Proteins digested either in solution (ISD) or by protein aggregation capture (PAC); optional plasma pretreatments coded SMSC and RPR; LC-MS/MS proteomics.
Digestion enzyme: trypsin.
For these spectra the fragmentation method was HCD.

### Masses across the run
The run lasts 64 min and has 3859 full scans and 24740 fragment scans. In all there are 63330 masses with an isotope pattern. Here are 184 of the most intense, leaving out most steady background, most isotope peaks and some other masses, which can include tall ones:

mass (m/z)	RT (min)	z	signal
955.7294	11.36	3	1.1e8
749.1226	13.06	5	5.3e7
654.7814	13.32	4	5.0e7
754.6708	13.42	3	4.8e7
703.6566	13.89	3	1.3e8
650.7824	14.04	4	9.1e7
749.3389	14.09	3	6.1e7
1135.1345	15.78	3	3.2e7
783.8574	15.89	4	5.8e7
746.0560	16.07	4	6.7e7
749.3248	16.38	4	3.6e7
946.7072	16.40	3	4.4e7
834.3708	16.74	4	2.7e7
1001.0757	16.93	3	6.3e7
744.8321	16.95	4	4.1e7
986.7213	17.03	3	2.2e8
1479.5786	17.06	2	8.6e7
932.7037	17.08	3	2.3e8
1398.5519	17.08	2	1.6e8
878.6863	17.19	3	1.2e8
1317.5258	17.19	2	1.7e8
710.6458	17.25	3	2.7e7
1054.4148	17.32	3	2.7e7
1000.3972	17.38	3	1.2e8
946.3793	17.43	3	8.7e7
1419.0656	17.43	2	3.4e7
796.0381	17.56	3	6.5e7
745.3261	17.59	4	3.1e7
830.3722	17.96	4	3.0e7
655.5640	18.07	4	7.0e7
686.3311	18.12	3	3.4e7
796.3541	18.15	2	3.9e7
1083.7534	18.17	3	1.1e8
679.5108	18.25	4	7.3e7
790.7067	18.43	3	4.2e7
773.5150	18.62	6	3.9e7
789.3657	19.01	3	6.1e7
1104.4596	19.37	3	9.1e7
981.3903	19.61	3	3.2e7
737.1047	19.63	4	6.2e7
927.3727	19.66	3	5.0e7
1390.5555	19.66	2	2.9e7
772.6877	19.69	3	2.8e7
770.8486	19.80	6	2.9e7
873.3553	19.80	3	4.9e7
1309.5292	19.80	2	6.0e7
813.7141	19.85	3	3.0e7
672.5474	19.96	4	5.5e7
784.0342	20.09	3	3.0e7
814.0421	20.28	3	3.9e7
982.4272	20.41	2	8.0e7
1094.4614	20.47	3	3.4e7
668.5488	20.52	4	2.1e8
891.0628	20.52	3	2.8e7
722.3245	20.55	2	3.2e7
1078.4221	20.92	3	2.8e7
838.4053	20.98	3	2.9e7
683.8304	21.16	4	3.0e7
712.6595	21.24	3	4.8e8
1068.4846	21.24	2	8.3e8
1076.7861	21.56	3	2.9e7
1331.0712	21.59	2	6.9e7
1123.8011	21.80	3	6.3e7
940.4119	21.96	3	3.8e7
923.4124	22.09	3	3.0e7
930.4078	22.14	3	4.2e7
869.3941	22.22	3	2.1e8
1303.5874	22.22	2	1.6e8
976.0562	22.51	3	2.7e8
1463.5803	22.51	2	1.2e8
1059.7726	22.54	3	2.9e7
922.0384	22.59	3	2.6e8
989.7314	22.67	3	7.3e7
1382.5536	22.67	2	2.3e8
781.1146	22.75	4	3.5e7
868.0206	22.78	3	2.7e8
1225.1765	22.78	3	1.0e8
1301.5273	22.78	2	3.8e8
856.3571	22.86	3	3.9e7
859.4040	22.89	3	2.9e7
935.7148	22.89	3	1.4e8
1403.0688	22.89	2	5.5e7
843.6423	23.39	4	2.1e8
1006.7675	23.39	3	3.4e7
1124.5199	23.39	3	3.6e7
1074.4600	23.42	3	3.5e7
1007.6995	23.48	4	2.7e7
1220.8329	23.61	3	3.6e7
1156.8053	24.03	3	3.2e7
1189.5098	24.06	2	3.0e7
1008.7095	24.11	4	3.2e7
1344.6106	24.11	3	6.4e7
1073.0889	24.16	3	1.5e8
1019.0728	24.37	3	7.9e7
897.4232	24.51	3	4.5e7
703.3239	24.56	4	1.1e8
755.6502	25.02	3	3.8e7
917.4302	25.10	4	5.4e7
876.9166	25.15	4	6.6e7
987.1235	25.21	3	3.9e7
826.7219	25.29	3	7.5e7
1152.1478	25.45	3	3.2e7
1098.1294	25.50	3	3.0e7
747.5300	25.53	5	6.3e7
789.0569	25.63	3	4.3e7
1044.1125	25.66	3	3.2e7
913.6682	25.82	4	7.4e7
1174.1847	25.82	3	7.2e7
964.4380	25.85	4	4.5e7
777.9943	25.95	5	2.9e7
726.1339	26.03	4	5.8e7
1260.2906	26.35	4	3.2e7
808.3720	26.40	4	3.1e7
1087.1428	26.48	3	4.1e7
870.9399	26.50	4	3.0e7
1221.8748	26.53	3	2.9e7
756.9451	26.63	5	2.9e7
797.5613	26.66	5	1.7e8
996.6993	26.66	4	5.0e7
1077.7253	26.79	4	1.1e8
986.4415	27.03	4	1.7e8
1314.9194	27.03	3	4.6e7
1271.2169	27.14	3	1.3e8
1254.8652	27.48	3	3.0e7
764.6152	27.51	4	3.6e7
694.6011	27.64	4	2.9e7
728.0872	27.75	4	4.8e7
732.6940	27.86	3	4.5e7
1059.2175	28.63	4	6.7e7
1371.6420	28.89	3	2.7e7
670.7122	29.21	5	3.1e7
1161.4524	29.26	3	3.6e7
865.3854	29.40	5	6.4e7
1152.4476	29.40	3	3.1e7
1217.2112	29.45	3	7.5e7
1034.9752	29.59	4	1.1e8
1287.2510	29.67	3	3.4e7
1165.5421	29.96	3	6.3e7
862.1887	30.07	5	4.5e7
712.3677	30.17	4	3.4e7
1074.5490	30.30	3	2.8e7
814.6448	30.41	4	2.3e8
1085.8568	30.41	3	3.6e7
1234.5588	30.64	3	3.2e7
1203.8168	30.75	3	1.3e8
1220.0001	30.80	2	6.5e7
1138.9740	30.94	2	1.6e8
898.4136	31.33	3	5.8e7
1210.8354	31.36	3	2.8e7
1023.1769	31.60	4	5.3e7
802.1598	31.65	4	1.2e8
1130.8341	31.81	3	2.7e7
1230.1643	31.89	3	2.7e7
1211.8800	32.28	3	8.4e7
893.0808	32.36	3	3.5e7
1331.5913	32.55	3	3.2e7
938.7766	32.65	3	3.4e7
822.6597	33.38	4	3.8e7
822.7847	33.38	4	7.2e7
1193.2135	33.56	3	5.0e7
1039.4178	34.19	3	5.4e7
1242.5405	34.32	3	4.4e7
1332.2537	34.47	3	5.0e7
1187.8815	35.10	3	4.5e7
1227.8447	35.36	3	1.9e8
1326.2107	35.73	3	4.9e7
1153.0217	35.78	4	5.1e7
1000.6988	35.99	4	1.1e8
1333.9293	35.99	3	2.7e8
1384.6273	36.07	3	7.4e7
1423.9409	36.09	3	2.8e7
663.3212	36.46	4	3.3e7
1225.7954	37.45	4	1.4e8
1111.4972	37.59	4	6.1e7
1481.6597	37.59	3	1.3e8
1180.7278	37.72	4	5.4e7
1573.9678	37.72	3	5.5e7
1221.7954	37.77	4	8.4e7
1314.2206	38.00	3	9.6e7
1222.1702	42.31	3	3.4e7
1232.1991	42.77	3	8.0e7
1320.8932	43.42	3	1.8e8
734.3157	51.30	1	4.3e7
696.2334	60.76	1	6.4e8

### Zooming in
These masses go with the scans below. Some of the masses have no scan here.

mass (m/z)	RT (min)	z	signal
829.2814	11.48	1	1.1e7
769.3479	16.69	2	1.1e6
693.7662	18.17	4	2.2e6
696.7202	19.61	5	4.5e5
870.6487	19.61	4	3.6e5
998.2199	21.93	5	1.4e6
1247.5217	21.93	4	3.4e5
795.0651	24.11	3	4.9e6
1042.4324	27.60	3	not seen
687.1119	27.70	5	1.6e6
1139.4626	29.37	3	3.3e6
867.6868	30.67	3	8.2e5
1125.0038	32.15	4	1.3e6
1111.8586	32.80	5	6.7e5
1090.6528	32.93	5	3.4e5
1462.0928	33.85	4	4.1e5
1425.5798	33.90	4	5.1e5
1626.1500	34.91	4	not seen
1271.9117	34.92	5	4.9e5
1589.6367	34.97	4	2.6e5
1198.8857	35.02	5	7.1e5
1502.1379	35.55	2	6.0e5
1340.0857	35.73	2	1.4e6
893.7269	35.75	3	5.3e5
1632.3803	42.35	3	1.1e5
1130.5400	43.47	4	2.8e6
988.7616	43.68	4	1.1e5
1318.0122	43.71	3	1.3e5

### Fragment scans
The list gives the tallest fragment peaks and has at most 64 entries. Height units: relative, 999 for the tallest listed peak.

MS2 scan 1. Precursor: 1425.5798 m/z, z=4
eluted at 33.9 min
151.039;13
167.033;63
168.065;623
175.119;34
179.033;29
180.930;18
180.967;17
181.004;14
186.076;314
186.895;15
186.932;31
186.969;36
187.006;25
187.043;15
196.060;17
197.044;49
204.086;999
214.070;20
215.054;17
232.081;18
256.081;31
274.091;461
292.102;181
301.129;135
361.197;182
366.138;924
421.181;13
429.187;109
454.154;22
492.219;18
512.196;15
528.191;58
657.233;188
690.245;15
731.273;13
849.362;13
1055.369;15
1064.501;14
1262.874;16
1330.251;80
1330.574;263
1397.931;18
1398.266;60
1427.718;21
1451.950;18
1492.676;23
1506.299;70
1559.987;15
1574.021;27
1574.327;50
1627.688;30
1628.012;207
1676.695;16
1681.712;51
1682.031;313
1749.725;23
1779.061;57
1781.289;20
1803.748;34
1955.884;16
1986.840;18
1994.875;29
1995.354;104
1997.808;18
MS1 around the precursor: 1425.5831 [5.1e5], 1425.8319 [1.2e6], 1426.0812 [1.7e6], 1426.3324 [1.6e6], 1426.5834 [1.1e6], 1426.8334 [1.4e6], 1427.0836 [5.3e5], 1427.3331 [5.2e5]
Call: none found

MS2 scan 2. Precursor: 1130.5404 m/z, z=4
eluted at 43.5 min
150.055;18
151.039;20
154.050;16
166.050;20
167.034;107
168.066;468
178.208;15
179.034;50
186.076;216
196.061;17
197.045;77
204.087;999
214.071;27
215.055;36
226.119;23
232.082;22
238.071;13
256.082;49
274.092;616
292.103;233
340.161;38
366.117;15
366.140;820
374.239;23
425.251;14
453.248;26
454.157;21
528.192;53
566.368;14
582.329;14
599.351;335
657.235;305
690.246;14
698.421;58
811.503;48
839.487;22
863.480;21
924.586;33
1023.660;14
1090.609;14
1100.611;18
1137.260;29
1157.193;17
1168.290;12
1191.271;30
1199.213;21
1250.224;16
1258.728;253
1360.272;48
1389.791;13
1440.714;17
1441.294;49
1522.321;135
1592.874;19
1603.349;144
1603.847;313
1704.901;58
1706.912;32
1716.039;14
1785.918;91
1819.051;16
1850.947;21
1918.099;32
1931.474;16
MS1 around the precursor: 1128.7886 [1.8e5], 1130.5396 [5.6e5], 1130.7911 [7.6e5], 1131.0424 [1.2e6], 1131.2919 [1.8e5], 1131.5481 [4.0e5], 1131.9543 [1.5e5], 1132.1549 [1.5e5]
Call: VGQLQLSHN[Glycan:HexNAc4Hex5NeuAc2]LSLVILVPQNLK isolated at M+1
Assignment confidence: 90%
Labelled peaks:
* 204.09 = HexNAc oxonium
* 366.14 = HexHexNAc oxonium
* 274.09 = NeuAc-H2O oxonium
* 168.07 = HexNAc-2H2O oxonium
* 599.35 = y5
* 1603.85 = Y5(2+)+i
* 657.24 = HexHexNAcNeuAc oxonium
* 1258.73 = Y1(2+)
* 292.10 = NeuAc oxonium
* 186.08 = HexNAc-H2O oxonium
* 1603.35 = Y5(2+)
* 1522.32 = Y4(2+)
* 698.42 = y6
* 528.19 = Hex2HexNAc oxonium
* 1441.29 = Y3(2+)
* 1360.27 = Y2(2+)
* 811.50 = y7
* 340.16 = internal PQN
* 924.59 = y8
* 453.25 = internal PQNL
* 226.12 = internal PQ
* 374.24 = y3
* 839.49 = Y1(3+)
* 863.48 = b8
* 1157.19 = Y0(2+)
* 582.33 = y5-NH3
* 1090.61 = b10
* 1023.66 = y9
* 1389.79 = b13

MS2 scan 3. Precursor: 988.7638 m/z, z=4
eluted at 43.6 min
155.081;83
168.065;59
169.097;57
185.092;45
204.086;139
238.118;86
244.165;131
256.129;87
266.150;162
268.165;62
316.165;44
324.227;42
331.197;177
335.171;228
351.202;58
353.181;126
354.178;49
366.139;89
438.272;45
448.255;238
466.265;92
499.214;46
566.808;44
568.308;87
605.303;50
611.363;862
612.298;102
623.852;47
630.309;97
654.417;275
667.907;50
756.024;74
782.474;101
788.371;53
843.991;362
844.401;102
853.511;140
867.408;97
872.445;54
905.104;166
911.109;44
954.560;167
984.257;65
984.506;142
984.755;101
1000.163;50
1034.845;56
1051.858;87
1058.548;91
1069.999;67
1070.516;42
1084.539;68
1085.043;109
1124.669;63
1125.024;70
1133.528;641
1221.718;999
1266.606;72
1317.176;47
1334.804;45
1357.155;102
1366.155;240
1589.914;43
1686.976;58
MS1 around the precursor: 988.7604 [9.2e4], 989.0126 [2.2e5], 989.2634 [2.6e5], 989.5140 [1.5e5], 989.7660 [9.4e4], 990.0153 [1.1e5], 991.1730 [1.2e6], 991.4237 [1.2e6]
Call: SPASSSLPAFLPTTHS[Phospho]PPGPQQPPASLPGLTAQPLLSPK
Assignment confidence: 80%
Labelled peaks:
* 1221.72 = y12
* 611.36 = y12(2+)
* 1133.53 = b22(2+)
* 843.99 = y17(2+)
* 654.42 = y6
* 1366.16 = b27(2+)
* 331.20 = y3
* 954.56 = y9
* 266.15 = internal PPA
* 984.51 = p-NH3(4+)
* 853.51 = y8
* 244.17 = y2
* 353.18 = internal PPAS
* 1085.04 = b22-H3PO4(2+)+i
* 612.30 = b7-H2O
* 1357.16 = b27-H2O(2+)
* 782.47 = y7
* 984.76 = p-NH3(4+)+i
* 630.31 = b7
* 466.27 = internal PPASL
* 1058.55 = b11
* 568.31 = internal PGLTAQ
* 256.13 = b3
* 238.12 = b3-H2O
* 155.08 = internal PG
* 1125.02 = b22-NH3(2+)
* 1084.54 = b22-H3PO4(2+)
* 984.26 = p-H2O(4+)
* 1124.67 = y11
* 268.17 = internal LPG
* 1686.98 = y17
* 169.10 = internal PA
* 605.30 = internal PPGPQQ
* 667.91 = y13(2+)
* 354.18 = internal PQQ
* 1317.18 = b27-H3PO4(2+)
* 499.21 = b6-H2O
* 185.09 = b2
* 1334.80 = y13
* 316.17 = internal PAF
* 1589.91 = y16
* 324.23 = internal PLL

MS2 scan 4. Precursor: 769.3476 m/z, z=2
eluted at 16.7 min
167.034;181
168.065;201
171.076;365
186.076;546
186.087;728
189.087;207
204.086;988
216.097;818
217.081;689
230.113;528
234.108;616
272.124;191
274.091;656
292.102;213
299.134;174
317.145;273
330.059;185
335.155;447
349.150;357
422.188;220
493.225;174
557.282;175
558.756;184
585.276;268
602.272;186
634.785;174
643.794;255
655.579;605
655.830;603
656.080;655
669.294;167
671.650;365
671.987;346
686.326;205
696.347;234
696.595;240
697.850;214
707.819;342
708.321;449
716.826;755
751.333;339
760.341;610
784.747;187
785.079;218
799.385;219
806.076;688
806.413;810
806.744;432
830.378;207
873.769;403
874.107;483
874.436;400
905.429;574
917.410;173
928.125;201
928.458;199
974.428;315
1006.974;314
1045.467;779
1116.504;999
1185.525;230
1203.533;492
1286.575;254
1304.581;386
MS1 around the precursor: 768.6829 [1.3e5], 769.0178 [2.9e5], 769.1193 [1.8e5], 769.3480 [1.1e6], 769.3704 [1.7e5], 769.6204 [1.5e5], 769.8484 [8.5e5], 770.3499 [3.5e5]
Call: GQYVHTGSSGAASTQS
Assignment confidence: 99%
Labelled peaks:
* 1116.50 = b12
* 216.10 = y2-H2O
* 1045.47 = b11
* 716.83 = b15(2+)
* 186.09 = b2
* 217.08 = y2-NH3
* 234.11 = y2
* 760.34 = p-H2O(2+)
* 230.11 = internal TQ
* 1203.53 = b13
* 708.32 = y8
* 335.16 = y3
* 1304.58 = b14
* 171.08 = internal ST-H2O
* 349.15 = b3
* 707.82 = b15-H2O(2+)
* 974.43 = b10
* 317.15 = y3-H2O
* 585.28 = b5
* 643.79 = b14-H2O(2+)
* 1286.58 = b14-H2O
* 1185.53 = b13-H2O
* 422.19 = y4
* 830.38 = b8
* 189.09 = internal ST
* 686.33 = b6
* 602.27 = b13(2+)
* 558.76 = b12(2+)
* 557.28 = a5
* 493.23 = y5
* 917.41 = b9
* 669.29 = b6-NH3

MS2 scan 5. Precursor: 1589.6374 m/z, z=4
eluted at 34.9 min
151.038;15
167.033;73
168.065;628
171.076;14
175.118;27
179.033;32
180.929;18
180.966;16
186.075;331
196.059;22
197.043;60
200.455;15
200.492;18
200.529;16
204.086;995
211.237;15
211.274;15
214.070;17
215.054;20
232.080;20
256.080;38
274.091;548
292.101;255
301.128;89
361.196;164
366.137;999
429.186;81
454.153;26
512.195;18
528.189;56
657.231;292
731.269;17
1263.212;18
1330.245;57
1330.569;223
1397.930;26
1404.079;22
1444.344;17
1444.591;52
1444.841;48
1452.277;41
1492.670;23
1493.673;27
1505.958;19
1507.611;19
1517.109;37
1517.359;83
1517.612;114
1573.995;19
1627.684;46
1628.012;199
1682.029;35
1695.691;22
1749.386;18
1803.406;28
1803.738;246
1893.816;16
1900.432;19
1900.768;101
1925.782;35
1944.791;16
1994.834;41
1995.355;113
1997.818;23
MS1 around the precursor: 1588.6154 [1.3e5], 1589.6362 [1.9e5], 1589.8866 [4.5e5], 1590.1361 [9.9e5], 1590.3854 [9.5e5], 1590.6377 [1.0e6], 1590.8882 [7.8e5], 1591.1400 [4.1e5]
Call: no confident match

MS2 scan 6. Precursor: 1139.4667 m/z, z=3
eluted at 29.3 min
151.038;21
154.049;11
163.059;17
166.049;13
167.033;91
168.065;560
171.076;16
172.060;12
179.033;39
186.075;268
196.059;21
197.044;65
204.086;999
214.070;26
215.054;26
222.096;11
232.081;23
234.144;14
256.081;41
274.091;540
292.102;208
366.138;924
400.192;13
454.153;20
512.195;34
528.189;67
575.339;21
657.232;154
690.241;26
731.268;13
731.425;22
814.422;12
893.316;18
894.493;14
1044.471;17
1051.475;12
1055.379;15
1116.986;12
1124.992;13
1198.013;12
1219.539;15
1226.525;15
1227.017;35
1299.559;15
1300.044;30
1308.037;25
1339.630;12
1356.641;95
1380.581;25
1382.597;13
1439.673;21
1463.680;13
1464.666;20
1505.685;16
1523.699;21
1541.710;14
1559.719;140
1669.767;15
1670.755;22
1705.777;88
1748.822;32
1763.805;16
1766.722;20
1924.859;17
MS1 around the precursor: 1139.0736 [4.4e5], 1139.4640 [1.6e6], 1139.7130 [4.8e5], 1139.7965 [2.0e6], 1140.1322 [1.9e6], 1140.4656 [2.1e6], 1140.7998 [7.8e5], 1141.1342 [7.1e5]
Call: N[Glycan:HexNAc4Hex5Fuc1NeuAc1]C[Carbamidomethyl]TSYGVLDISK
Assignment confidence: 90%
Labelled peaks:
* 204.09 = HexNAc oxonium
* 366.14 = HexHexNAc oxonium
* 168.07 = HexNAc-2H2O oxonium
* 274.09 = NeuAc-H2O oxonium
* 186.08 = HexNAc-H2O oxonium
* 292.10 = NeuAc oxonium
* 657.23 = HexHexNAcNeuAc oxonium
* 1559.72 = Y1
* 1356.64 = Y0
* 1705.78 = Y1+Fuc
* 528.19 = Hex2HexNAc oxonium
* 512.20 = HexHexNAcFuc oxonium
* 731.43 = y7
* 575.34 = y5
* 1924.86 = Y3
* 894.49 = y8
* 234.14 = y2
* 1124.99 = Y5(2+)

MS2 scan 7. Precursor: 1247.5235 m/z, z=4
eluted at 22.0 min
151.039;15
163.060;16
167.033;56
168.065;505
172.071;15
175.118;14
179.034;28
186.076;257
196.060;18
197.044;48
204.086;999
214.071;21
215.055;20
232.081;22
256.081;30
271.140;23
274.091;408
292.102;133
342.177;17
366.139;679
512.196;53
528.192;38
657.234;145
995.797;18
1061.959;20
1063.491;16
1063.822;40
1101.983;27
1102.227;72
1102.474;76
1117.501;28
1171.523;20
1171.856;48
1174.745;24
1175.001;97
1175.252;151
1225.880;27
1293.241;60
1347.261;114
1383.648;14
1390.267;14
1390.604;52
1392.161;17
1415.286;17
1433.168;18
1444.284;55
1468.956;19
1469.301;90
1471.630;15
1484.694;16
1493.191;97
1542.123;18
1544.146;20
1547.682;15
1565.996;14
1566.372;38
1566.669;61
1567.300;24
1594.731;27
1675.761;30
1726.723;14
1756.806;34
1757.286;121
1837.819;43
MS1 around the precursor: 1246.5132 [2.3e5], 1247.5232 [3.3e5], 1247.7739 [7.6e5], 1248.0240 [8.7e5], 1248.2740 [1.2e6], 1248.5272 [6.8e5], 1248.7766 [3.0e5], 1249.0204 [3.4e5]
Call: GNVAVTVSGHTC[Carbamidomethyl]QHWSAQTPHTHNR carrying about 2205 Da of N-glycan of unsettled composition
Assignment confidence: 90%
Labelled peaks:
* 204.09 = HexNAc oxonium
* 366.14 = HexHexNAc oxonium
* 168.07 = HexNAc-2H2O oxonium
* 274.09 = NeuAc-H2O oxonium
* 186.08 = HexNAc-H2O oxonium
* 657.23 = HexHexNAcNeuAc oxonium
* 292.10 = NeuAc oxonium
* 1493.19 = Y1(2+)
* 1837.82 = Y5(2+)
* 1063.82 = Y2(3+)+i
* 528.19 = Hex2HexNAc oxonium
* 1675.76 = Y3(2+)
* 1117.50 = Y3(3+)
* 1594.73 = Y2(2+)
* 271.14 = b3
* 1171.52 = y20(2+)
* 995.80 = Y1(3+)
* 342.18 = b4
* 1063.49 = Y2(3+)
* 172.07 = b2
* 175.12 = y1

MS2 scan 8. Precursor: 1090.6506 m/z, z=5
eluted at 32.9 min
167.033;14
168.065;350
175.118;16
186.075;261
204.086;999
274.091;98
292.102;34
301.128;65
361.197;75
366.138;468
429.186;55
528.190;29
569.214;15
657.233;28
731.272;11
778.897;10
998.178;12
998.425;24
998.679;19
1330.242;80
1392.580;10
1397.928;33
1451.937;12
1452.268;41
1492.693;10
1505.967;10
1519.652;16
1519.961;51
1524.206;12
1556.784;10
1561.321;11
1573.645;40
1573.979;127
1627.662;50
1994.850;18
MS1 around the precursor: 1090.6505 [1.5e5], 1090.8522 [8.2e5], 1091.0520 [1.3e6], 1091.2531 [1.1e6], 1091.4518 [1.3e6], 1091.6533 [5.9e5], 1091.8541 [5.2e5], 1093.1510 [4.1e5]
Call: not identified

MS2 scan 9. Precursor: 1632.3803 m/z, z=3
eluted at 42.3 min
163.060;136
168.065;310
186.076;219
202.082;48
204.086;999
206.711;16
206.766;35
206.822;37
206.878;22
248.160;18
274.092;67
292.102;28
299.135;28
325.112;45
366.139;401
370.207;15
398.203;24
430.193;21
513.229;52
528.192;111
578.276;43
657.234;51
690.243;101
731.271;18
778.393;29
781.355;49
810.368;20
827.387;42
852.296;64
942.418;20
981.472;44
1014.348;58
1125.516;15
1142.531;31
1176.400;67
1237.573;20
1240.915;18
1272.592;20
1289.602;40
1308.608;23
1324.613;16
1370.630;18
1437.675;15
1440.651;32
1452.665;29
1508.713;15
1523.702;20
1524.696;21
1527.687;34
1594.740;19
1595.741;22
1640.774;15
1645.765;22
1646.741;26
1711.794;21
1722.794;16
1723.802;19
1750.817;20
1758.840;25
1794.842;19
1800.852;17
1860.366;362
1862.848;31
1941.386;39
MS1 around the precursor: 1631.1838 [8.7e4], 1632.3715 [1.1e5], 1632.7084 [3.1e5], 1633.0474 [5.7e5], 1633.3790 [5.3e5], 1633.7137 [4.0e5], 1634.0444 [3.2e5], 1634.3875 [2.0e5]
Call: SNLDPSNVDSLFYAAQASQALSGC[Carbamidomethyl]EISISNETK plus an N-glycan near 1378 Da; its composition is open
Assignment confidence: 90%
Labelled peaks:
* 204.09 = HexNAc oxonium
* 366.14 = HexHexNAc oxonium
* 1860.37 = Y1(2+)
* 168.07 = HexNAc-2H2O oxonium
* 186.08 = HexNAc-H2O oxonium
* 528.19 = Hex2HexNAc oxonium
* 513.23 = internal PSNVD
* 202.08 = b2
* 578.28 = y5
* 827.39 = b8
* 1289.60 = b12
* 1862.85 = b18-H2O
* 1142.53 = b11
* 1452.67 = b13
* 778.39 = y7
* 299.14 = internal PSN
* 1758.84 = Y0(2+)
* 398.20 = internal PSNV
* 1595.74 = b15+i
* 1524.70 = b14+i
* 430.19 = b4
* 810.37 = b8-NH3
* 1523.70 = b14
* 1237.57 = y11
* 942.42 = b9
* 1594.74 = b15
* 1794.84 = y17
* 1723.80 = y16
* 248.16 = y2
* 1324.61 = y12
* 1722.79 = b16
* 1437.68 = y13
* 1508.71 = y14
* 1125.52 = b11-NH3

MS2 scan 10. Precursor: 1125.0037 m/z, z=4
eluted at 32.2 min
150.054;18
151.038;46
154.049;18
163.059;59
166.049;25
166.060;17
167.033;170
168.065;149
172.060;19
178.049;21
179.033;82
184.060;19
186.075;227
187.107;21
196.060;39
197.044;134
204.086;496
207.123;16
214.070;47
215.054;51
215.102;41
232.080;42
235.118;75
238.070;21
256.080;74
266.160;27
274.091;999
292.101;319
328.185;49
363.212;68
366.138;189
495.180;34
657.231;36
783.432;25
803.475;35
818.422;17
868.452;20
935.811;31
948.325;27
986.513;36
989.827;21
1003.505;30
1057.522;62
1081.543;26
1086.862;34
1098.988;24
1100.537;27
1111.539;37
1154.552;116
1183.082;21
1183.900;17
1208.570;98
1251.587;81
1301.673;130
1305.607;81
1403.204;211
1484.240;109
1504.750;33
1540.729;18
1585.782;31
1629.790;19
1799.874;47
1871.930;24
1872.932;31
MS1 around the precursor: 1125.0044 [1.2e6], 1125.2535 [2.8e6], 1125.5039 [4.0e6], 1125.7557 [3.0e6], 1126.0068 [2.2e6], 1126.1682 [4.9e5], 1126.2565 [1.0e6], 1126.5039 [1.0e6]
Call: no confident match

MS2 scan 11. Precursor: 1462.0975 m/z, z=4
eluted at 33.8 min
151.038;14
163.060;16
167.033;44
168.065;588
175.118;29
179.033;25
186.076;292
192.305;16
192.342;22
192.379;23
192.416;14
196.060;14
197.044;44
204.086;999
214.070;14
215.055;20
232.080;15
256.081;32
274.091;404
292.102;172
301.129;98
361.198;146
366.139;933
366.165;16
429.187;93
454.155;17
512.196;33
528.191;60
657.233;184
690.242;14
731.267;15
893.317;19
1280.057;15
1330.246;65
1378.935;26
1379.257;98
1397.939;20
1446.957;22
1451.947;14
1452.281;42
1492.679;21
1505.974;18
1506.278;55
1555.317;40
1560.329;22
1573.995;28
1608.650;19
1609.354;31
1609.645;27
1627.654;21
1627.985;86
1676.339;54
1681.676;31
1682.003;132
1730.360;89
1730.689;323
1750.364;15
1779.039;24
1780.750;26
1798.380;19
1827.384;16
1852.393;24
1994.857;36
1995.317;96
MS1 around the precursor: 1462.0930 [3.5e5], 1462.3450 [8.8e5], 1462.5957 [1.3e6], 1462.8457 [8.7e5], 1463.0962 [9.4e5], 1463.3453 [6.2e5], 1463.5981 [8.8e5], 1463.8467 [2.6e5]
Call: none found

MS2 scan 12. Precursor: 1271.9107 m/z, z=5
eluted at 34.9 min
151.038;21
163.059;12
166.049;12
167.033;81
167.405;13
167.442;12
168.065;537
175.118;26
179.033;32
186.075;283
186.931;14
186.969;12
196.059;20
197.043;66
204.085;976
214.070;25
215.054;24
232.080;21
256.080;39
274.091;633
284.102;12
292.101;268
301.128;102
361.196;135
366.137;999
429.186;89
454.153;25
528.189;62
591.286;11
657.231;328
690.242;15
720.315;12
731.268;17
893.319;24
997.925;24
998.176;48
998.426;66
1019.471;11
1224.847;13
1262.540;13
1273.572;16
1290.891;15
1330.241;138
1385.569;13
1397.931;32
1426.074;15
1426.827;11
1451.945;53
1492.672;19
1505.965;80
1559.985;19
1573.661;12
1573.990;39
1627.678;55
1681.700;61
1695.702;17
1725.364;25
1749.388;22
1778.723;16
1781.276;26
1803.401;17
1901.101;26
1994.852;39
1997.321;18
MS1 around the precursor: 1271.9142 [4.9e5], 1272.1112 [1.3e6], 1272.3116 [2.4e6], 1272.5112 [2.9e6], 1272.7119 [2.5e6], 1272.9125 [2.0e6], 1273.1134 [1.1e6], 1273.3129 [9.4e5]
Call: YHQPGHEAVTSAVDQLQQEFHC[Carbamidomethyl]C[Carbamidomethyl]GSN[Glycan:HexNAc5Hex6NeuAc2]NSQDWR
Assignment confidence: 90%
Labelled peaks:
* 366.14 = HexHexNAc oxonium
* 204.09 = HexNAc oxonium
* 274.09 = NeuAc-H2O oxonium
* 168.07 = HexNAc-2H2O oxonium
* 657.23 = HexHexNAcNeuAc oxonium
* 186.08 = HexNAc-H2O oxonium
* 292.10 = NeuAc oxonium
* 1330.24 = Y1(3+)
* 361.20 = y2
* 301.13 = b2
* 429.19 = b3
* 1505.97 = Y4(3+)
* 998.43 = Y1(4+)+2i
* 528.19 = Hex2HexNAc oxonium
* 1451.95 = Y3(3+)
* 998.18 = Y1(4+)+i
* 1994.85 = Y1(2+)
* 1397.93 = Y2(3+)
* 175.12 = y1
* 997.93 = Y1(4+)
* 1492.67 = b14
* 1559.99 = Y5(3+)
* 1262.54 = Y0(3+)
* 720.32 = b6
* 591.29 = internal PGHEAV
* 1019.47 = b9

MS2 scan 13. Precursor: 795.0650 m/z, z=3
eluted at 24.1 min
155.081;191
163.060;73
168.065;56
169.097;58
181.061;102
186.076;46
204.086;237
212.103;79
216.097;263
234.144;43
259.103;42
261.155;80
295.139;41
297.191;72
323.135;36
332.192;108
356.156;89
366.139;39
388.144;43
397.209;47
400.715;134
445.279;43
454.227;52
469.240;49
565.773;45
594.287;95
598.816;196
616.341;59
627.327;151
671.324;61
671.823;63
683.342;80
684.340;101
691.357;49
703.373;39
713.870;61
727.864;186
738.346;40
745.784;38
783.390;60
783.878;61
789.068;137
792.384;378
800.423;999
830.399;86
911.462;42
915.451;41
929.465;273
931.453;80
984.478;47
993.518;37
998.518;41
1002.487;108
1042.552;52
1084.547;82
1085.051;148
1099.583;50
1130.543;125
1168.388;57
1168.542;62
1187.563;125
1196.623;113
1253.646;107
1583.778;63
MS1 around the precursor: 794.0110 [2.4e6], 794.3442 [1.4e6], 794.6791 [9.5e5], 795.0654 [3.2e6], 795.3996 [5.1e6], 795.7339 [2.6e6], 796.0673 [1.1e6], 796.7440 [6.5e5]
Call: SQGDASK[Carbamidomethyl]VTAQGPGLEPSGNIANK
Assignment confidence: 70%
Labelled peaks:
* 800.42 = y8
* 792.38 = b16(2+)
* 929.47 = y9
* 216.10 = b2
* 598.82 = y12(2+)
* 155.08 = internal GP
* 727.86 = b15(2+)
* 627.33 = y13(2+)
* 1085.05 = y22(2+)+i
* 789.07 = p-H2O(3+)
* 400.72 = y8(2+)
* 1187.56 = b12
* 1130.54 = b11
* 1196.62 = y12
* 332.19 = y3
* 1002.49 = b10
* 1253.65 = y13
* 594.29 = b12(2+)
* 356.16 = internal PSGN
* 830.40 = b8
* 1084.55 = y22(2+)
* 261.16 = y2
* 931.45 = b9
* 212.10 = internal GPG
* 1583.78 = b16
* 671.82 = b14(2+)+i
* 783.88 = b16-NH3(2+)
* 671.32 = b14(2+)
* 783.39 = y8-NH3
* 616.34 = y6
* 1042.55 = y10
* 1099.58 = y11
* 691.36 = y14(2+)
* 469.24 = internal PSGNI
* 984.48 = b10-H2O
* 397.21 = internal PGLE
* 565.77 = b11(2+)
* 388.14 = b4
* 445.28 = y4
* 911.46 = y9-H2O
* 259.10 = internal SGN
* 998.52 = y20(2+)
* 703.37 = y7

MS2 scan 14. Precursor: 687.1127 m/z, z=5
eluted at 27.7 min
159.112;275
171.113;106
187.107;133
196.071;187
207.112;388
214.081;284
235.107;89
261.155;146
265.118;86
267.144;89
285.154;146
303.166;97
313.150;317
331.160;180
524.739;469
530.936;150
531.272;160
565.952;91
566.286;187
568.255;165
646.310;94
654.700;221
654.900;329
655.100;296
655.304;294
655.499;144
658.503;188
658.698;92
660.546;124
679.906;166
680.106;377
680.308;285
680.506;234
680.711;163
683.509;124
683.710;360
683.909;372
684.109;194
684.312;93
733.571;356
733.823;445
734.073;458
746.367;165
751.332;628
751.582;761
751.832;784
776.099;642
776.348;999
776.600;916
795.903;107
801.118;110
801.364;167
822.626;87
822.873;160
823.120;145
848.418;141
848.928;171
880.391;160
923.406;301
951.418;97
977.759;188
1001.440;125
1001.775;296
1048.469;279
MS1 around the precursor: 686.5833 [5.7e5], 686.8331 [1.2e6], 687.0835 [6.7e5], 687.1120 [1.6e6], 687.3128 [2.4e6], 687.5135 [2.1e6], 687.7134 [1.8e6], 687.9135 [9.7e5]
Call: GSSVVAYEGQSWHDYC[Carbamidomethyl]FHC[Carbamidomethyl]KKC[Carbamidomethyl]SVNLANK
Assignment confidence: 60%
Labelled peaks:
* 683.91 = p-NH3(5+)+i
* 683.71 = p-NH3(5+)
* 313.15 = b4-H2O
* 923.41 = y22(3+)
* 1001.78 = y24(3+)+i
* 214.08 = b3-H2O
* 684.11 = p-NH3(5+)+2i
* 977.76 = y23(3+)
* 331.16 = b4
* 880.39 = y21(3+)
* 261.16 = y2
* 1001.44 = y24(3+)
* 683.51 = p-H2O(5+)
* 303.17 = a4
* 684.31 = p-NH3(5+)+3i

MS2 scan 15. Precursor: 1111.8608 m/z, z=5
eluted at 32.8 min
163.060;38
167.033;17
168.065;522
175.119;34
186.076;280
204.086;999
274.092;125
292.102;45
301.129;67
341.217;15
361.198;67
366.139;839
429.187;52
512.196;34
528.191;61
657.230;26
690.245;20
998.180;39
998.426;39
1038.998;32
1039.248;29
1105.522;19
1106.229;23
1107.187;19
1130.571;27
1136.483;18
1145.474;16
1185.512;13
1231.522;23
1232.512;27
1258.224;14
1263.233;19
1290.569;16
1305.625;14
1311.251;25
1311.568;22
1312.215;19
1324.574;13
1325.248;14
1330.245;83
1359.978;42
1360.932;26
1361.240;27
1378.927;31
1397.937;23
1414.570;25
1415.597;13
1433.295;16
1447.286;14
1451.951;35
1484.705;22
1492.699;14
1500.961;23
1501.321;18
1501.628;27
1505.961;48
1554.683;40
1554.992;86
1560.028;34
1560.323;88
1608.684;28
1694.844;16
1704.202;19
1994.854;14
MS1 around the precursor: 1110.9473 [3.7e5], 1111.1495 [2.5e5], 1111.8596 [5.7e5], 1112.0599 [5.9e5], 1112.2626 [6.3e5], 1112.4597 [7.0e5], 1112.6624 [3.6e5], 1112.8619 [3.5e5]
Call: no reliable match

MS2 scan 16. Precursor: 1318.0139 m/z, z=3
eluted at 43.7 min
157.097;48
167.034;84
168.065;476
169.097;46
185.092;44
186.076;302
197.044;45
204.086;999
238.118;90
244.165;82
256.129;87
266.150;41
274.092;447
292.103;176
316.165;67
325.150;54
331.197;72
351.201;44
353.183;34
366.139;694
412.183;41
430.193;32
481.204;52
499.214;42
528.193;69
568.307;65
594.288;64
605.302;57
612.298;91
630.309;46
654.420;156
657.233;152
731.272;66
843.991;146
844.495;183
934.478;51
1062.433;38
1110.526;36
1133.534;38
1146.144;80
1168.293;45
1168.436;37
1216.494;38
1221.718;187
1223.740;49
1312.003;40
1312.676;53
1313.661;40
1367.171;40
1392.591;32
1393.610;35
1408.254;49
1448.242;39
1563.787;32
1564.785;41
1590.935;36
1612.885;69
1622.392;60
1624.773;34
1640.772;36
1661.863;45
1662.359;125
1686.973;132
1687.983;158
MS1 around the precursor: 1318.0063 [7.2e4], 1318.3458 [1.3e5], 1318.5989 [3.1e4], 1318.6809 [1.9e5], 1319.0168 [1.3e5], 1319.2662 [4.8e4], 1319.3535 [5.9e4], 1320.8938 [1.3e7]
Call: SPASSSLPAFLPTTHS[Phospho]PPGPQQPPASLPGLTAQPLLSPK
Assignment confidence: 75%
Could also be: SPASSSLPAFLPT[Phospho]THSPPGPQQPPASLPGLTAQPLLSPK (5%); SPASSSLPAFLPTT[Phospho]HSPPGPQQPPASLPGLTAQPLLSPK (5%)
Labelled peaks, taking the likeliest candidate:
* 1221.72 = y12
* 844.50 = y17(2+)+i
* 1687.98 = y17+i
* 654.42 = y6
* 843.99 = y17(2+)
* 1686.97 = y17
* 1662.36 = y32(2+)+i
* 612.30 = b7-H2O
* 238.12 = b3-H2O
* 256.13 = b3
* 244.17 = y2
* 1146.14 = y23(2+)
* 331.20 = y3
* 1612.89 = y32-H3PO4(2+)
* 316.17 = internal PAF
* 568.31 = internal PGLTAQ
* 605.30 = internal PPGPQQ
* 325.15 = b4-H2O
* 157.10 = a2
* 630.31 = b7
* 1661.86 = y32(2+)
* 185.09 = b2
* 499.21 = b6-H2O
* 412.18 = b5-H2O
* 1564.79 = b16-H3PO4+i
* 266.15 = internal PPA
* 1312.00 = p-H2O(3+)
* 1133.53 = b22(2+)
* 353.18 = internal PPAS
* 430.19 = b5
* 1563.79 = b16-H3PO4

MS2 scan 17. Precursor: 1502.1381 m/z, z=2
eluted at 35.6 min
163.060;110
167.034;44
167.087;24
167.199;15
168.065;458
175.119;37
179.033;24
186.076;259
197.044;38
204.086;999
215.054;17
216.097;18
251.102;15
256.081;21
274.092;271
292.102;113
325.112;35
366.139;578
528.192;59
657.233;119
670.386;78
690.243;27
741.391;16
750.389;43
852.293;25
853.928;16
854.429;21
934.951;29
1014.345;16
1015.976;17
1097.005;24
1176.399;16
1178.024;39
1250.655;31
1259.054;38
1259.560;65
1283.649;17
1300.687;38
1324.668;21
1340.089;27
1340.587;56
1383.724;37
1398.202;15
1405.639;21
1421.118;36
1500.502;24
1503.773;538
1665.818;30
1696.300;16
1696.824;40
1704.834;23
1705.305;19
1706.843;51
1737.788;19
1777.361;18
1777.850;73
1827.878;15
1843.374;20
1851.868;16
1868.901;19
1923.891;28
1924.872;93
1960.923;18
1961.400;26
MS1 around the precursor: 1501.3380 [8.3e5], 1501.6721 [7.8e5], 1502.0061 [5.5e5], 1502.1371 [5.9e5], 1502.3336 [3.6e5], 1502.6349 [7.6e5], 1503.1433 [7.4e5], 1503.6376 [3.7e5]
Call: SYFSSLNLTIR with an N-glycan of about 1703 Da, composition not settled
Assignment confidence: 90%
Labelled peaks:
* 204.09 = HexNAc oxonium
* 366.14 = HexHexNAc oxonium
* 1503.77 = Y1
* 168.07 = HexNAc-2H2O oxonium
* 186.08 = HexNAc-H2O oxonium
* 528.19 = Hex2HexNAc oxonium
* 1706.84 = Y2
* 1300.69 = Y0
* 175.12 = y1
* 934.95 = Y3(2+)
* 1097.01 = Y5(2+)
* 854.43 = Y2(2+)+i
* 1868.90 = Y3
* 1015.98 = Y4(2+)
* 853.93 = Y2(2+)
* 251.10 = b2

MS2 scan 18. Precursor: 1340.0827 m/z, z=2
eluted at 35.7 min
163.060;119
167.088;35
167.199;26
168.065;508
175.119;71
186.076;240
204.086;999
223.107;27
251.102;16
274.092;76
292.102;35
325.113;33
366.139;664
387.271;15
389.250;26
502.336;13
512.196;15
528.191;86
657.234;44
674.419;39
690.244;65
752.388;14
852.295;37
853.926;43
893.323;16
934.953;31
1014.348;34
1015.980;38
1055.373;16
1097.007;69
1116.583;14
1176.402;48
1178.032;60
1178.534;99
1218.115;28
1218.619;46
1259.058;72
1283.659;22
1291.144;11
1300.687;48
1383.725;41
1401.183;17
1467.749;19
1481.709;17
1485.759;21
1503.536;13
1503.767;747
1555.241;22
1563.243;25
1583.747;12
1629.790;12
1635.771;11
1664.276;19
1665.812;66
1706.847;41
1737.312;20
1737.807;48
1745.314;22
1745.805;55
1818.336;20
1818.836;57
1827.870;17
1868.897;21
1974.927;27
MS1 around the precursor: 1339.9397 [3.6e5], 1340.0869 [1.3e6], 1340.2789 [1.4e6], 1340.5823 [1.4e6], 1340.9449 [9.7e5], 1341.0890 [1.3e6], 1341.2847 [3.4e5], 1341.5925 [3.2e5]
Call: SYFSSLNLTIR plus an N-glycan near 1378 Da; its composition is open
Assignment confidence: 90%
Labelled peaks:
* 204.09 = HexNAc oxonium
* 1503.77 = Y1
* 366.14 = HexHexNAc oxonium
* 168.07 = HexNAc-2H2O oxonium
* 186.08 = HexNAc-H2O oxonium
* 528.19 = Hex2HexNAc oxonium
* 175.12 = y1
* 1097.01 = Y5(2+)
* 1300.69 = Y0
* 853.93 = Y2(2+)
* 1706.85 = Y2
* 1015.98 = Y4(2+)
* 934.95 = Y3(2+)
* 223.11 = a2
* 389.25 = y3
* 1868.90 = Y3
* 251.10 = b2
* 752.39 = Y1(2+)
* 502.34 = y4

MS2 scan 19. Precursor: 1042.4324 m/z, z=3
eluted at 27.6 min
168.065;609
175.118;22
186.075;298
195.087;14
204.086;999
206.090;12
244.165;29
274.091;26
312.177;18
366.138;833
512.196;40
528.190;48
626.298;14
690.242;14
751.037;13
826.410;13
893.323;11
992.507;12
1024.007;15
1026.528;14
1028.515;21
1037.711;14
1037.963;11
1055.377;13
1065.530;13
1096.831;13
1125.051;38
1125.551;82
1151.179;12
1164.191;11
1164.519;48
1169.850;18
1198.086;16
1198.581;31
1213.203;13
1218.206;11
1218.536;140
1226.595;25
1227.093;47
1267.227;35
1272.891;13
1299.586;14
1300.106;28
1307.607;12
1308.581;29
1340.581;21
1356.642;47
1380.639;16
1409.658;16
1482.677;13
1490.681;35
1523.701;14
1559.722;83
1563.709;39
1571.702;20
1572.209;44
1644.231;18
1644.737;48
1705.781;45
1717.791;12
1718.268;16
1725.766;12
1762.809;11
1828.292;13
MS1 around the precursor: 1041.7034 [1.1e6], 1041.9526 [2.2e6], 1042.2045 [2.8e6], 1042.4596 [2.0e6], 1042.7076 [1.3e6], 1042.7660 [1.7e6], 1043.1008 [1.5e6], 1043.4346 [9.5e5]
Call: no confident match

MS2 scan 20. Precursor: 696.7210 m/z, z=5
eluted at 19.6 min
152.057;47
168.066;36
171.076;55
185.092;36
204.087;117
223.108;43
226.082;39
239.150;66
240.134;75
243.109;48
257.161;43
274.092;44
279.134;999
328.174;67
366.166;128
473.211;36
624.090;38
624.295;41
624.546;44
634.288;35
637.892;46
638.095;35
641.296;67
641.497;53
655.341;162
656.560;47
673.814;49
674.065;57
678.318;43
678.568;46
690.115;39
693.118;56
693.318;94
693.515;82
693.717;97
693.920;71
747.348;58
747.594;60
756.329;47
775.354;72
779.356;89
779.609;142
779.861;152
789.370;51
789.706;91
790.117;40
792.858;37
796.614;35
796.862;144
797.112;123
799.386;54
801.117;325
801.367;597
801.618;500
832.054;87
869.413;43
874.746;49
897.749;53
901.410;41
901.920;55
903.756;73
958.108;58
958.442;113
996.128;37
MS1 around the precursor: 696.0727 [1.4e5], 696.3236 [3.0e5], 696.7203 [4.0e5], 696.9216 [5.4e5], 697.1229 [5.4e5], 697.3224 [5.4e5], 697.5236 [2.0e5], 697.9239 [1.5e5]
Call: KQPHGGQQKPSYGSGYQSHQGQQQSYNQSPY
Assignment confidence: 90%
Labelled peaks:
* 279.13 = y2
* 366.17 = y3
* 958.44 = b26(3+)+i
* 693.72 = p-NH3(5+)+2i
* 693.32 = p-NH3(5+)
* 789.71 = b22(3+)+i
* 832.05 = b23(3+)
* 693.52 = p-NH3(5+)+i
* 240.13 = b2-NH3
* 903.76 = b25(3+)
* 693.92 = p-NH3(5+)+3i
* 239.15 = b2-H2O
* 958.11 = b26(3+)
* 693.12 = p-H2O(5+)
* 789.37 = b22(3+)
* 874.75 = b24(3+)
* 243.11 = internal GGQ
* 257.16 = b2
* 996.13 = b27(3+)

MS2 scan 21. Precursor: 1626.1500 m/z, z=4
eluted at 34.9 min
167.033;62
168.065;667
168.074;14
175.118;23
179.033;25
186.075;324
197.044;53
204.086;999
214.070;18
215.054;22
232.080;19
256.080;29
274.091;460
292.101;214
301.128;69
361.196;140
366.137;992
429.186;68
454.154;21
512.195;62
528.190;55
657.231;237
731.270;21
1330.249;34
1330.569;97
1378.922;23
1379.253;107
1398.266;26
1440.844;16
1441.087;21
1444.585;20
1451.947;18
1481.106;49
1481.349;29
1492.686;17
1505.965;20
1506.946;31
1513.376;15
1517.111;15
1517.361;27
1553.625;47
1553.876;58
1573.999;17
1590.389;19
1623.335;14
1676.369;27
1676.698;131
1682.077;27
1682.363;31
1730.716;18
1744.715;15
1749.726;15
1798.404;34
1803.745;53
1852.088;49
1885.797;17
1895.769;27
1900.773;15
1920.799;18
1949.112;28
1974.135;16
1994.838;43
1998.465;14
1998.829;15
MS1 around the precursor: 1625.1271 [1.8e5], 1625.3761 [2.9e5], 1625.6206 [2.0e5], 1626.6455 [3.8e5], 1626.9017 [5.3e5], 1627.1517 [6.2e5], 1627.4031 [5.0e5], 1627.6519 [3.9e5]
Call: no confident match

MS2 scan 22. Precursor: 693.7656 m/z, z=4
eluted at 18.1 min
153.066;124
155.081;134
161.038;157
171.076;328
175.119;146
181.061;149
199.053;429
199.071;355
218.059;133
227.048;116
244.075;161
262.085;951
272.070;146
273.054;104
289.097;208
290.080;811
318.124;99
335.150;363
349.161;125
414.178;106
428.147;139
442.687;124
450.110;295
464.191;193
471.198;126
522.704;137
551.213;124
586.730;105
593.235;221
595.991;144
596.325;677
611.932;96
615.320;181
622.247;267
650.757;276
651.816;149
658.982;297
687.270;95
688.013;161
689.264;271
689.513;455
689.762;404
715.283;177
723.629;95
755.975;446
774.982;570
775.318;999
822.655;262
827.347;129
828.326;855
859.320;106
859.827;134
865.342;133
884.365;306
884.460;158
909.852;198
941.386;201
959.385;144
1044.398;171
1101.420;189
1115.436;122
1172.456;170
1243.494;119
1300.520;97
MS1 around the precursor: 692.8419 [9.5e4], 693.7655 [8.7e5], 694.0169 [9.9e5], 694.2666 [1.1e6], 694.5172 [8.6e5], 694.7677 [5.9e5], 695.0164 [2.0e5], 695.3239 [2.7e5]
Call: C[Carbamidomethyl]EC[Carbamidomethyl]GPGGHVTC[Carbamidomethyl]QEGAAC[Carbamidomethyl]GPH[Carbamidomethyl]EEC[Carbamidomethyl]R
Assignment confidence: 70%
Labelled peaks:
* 775.32 = y21(3+)+i
* 262.09 = a2
* 828.33 = y22(3+)
* 290.08 = b2
* 774.98 = y21(3+)
* 689.51 = p-NH3(4+)
* 755.98 = y20(3+)
* 689.76 = p-NH3(4+)+i
* 335.15 = y2
* 884.37 = y6
* 450.11 = b3
* 650.76 = y11(2+)
* 689.26 = p-H2O(4+)
* 622.25 = y10(2+)
* 593.24 = y4
* 289.10 = internal C[Carbamidomethyl]Q
* 941.39 = y7
* 909.85 = y15(2+)
* 464.19 = y3
* 1101.42 = y8
* 715.28 = y12(2+)
* 1172.46 = y9
* 272.07 = b2-H2O
* 175.12 = y1
* 959.39 = y16(2+)
* 428.15 = b8(2+)
* 859.83 = y14(2+)+i
* 155.08 = internal GP
* 218.06 = internal C[Carbamidomethyl]G
* 471.20 = y7(2+)
* 349.16 = internal GPH[Carbamidomethyl]
* 442.69 = y6(2+)
* 551.21 = y8(2+)
* 1243.49 = y10
* 859.32 = y14(2+)
* 586.73 = y9(2+)
* 318.12 = y2-NH3
* 1300.52 = y11
* 723.63 = y19(3+)

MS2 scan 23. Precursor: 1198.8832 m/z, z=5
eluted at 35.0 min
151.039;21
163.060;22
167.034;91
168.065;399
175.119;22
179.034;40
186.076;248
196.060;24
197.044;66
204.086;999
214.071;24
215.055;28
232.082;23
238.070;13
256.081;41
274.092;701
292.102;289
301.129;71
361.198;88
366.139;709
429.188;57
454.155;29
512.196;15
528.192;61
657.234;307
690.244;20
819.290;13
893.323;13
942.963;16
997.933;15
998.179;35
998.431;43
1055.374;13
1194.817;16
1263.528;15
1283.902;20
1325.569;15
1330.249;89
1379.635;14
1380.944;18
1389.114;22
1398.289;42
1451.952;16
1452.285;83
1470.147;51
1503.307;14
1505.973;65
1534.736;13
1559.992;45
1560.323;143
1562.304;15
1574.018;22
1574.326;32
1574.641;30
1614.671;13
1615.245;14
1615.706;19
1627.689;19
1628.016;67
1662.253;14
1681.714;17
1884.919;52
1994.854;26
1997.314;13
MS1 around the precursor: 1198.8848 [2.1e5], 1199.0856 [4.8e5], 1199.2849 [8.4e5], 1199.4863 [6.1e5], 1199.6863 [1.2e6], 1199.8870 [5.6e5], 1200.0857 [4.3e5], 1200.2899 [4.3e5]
Call: none found

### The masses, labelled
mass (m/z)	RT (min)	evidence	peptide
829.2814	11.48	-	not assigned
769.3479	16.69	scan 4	GQYVHTGSSGAASTQS
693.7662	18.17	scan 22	C[Carbamidomethyl]EC[Carbamidomethyl]GPGGHVTC[Carbamidomethyl]QEGAAC[Carbamidomethyl]GPH[Carbamidomethyl]EEC[Carbamidomethyl]R (uncertain)
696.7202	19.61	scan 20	KQPHGGQQKPSYGSGYQSHQGQQQSYNQSPY
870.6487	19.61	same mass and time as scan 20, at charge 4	KQPHGGQQKPSYGSGYQSHQGQQQSYNQSPY
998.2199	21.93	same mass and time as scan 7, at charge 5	GNVAVTVSGHTC[Carbamidomethyl]QHWSAQTPHTHNR plus an N-glycan near 2205 Da; its composition is open
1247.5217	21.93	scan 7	GNVAVTVSGHTC[Carbamidomethyl]QHWSAQTPHTHNR plus an N-glycan near 2205 Da; its composition is open
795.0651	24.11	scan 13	SQGDASK[Carbamidomethyl]VTAQGPGLEPSGNIANK (uncertain)
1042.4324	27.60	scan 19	not assigned
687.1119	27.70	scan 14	GSSVVAYEGQSWHDYC[Carbamidomethyl]FHC[Carbamidomethyl]KKC[Carbamidomethyl]SVNLANK (uncertain)
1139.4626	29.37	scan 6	N[Glycan:HexNAc4Hex5Fuc1NeuAc1]C[Carbamidomethyl]TSYGVLDISK
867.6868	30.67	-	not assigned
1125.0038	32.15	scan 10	not assigned
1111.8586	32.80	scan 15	not assigned
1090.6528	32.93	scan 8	not assigned
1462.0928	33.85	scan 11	not assigned
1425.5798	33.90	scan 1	not assigned
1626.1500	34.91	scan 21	not assigned
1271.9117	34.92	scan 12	YHQPGHEAVTSAVDQLQQEFHC[Carbamidomethyl]C[Carbamidomethyl]GSN[Glycan:HexNAc5Hex6NeuAc2]NSQDWR
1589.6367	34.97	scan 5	not assigned
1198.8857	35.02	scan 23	not assigned
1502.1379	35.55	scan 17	SYFSSLNLTIR with an N-glycan of about 1703 Da, composition not settled
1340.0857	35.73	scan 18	SYFSSLNLTIR carrying about 1378 Da of N-glycan of unsettled composition
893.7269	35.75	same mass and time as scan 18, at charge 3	SYFSSLNLTIR with an N-glycan of about 1378 Da, composition not settled
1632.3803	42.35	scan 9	SNLDPSNVDSLFYAAQASQALSGC[Carbamidomethyl]EISISNETK, glycosylated (about 1378 Da of glycan, composition uncertain)
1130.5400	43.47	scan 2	VGQLQLSHN[Glycan:HexNAc4Hex5NeuAc2]LSLVILVPQNLK isolated at M+1
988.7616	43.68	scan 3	SPASSSLPAFLPTTHS[Phospho]PPGPQQPPASLPGLTAQPLLSPK (uncertain)
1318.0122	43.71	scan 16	SPASSSLPAFLPTTHS[Phospho]PPGPQQPPASLPGLTAQPLLSPK (site uncertain)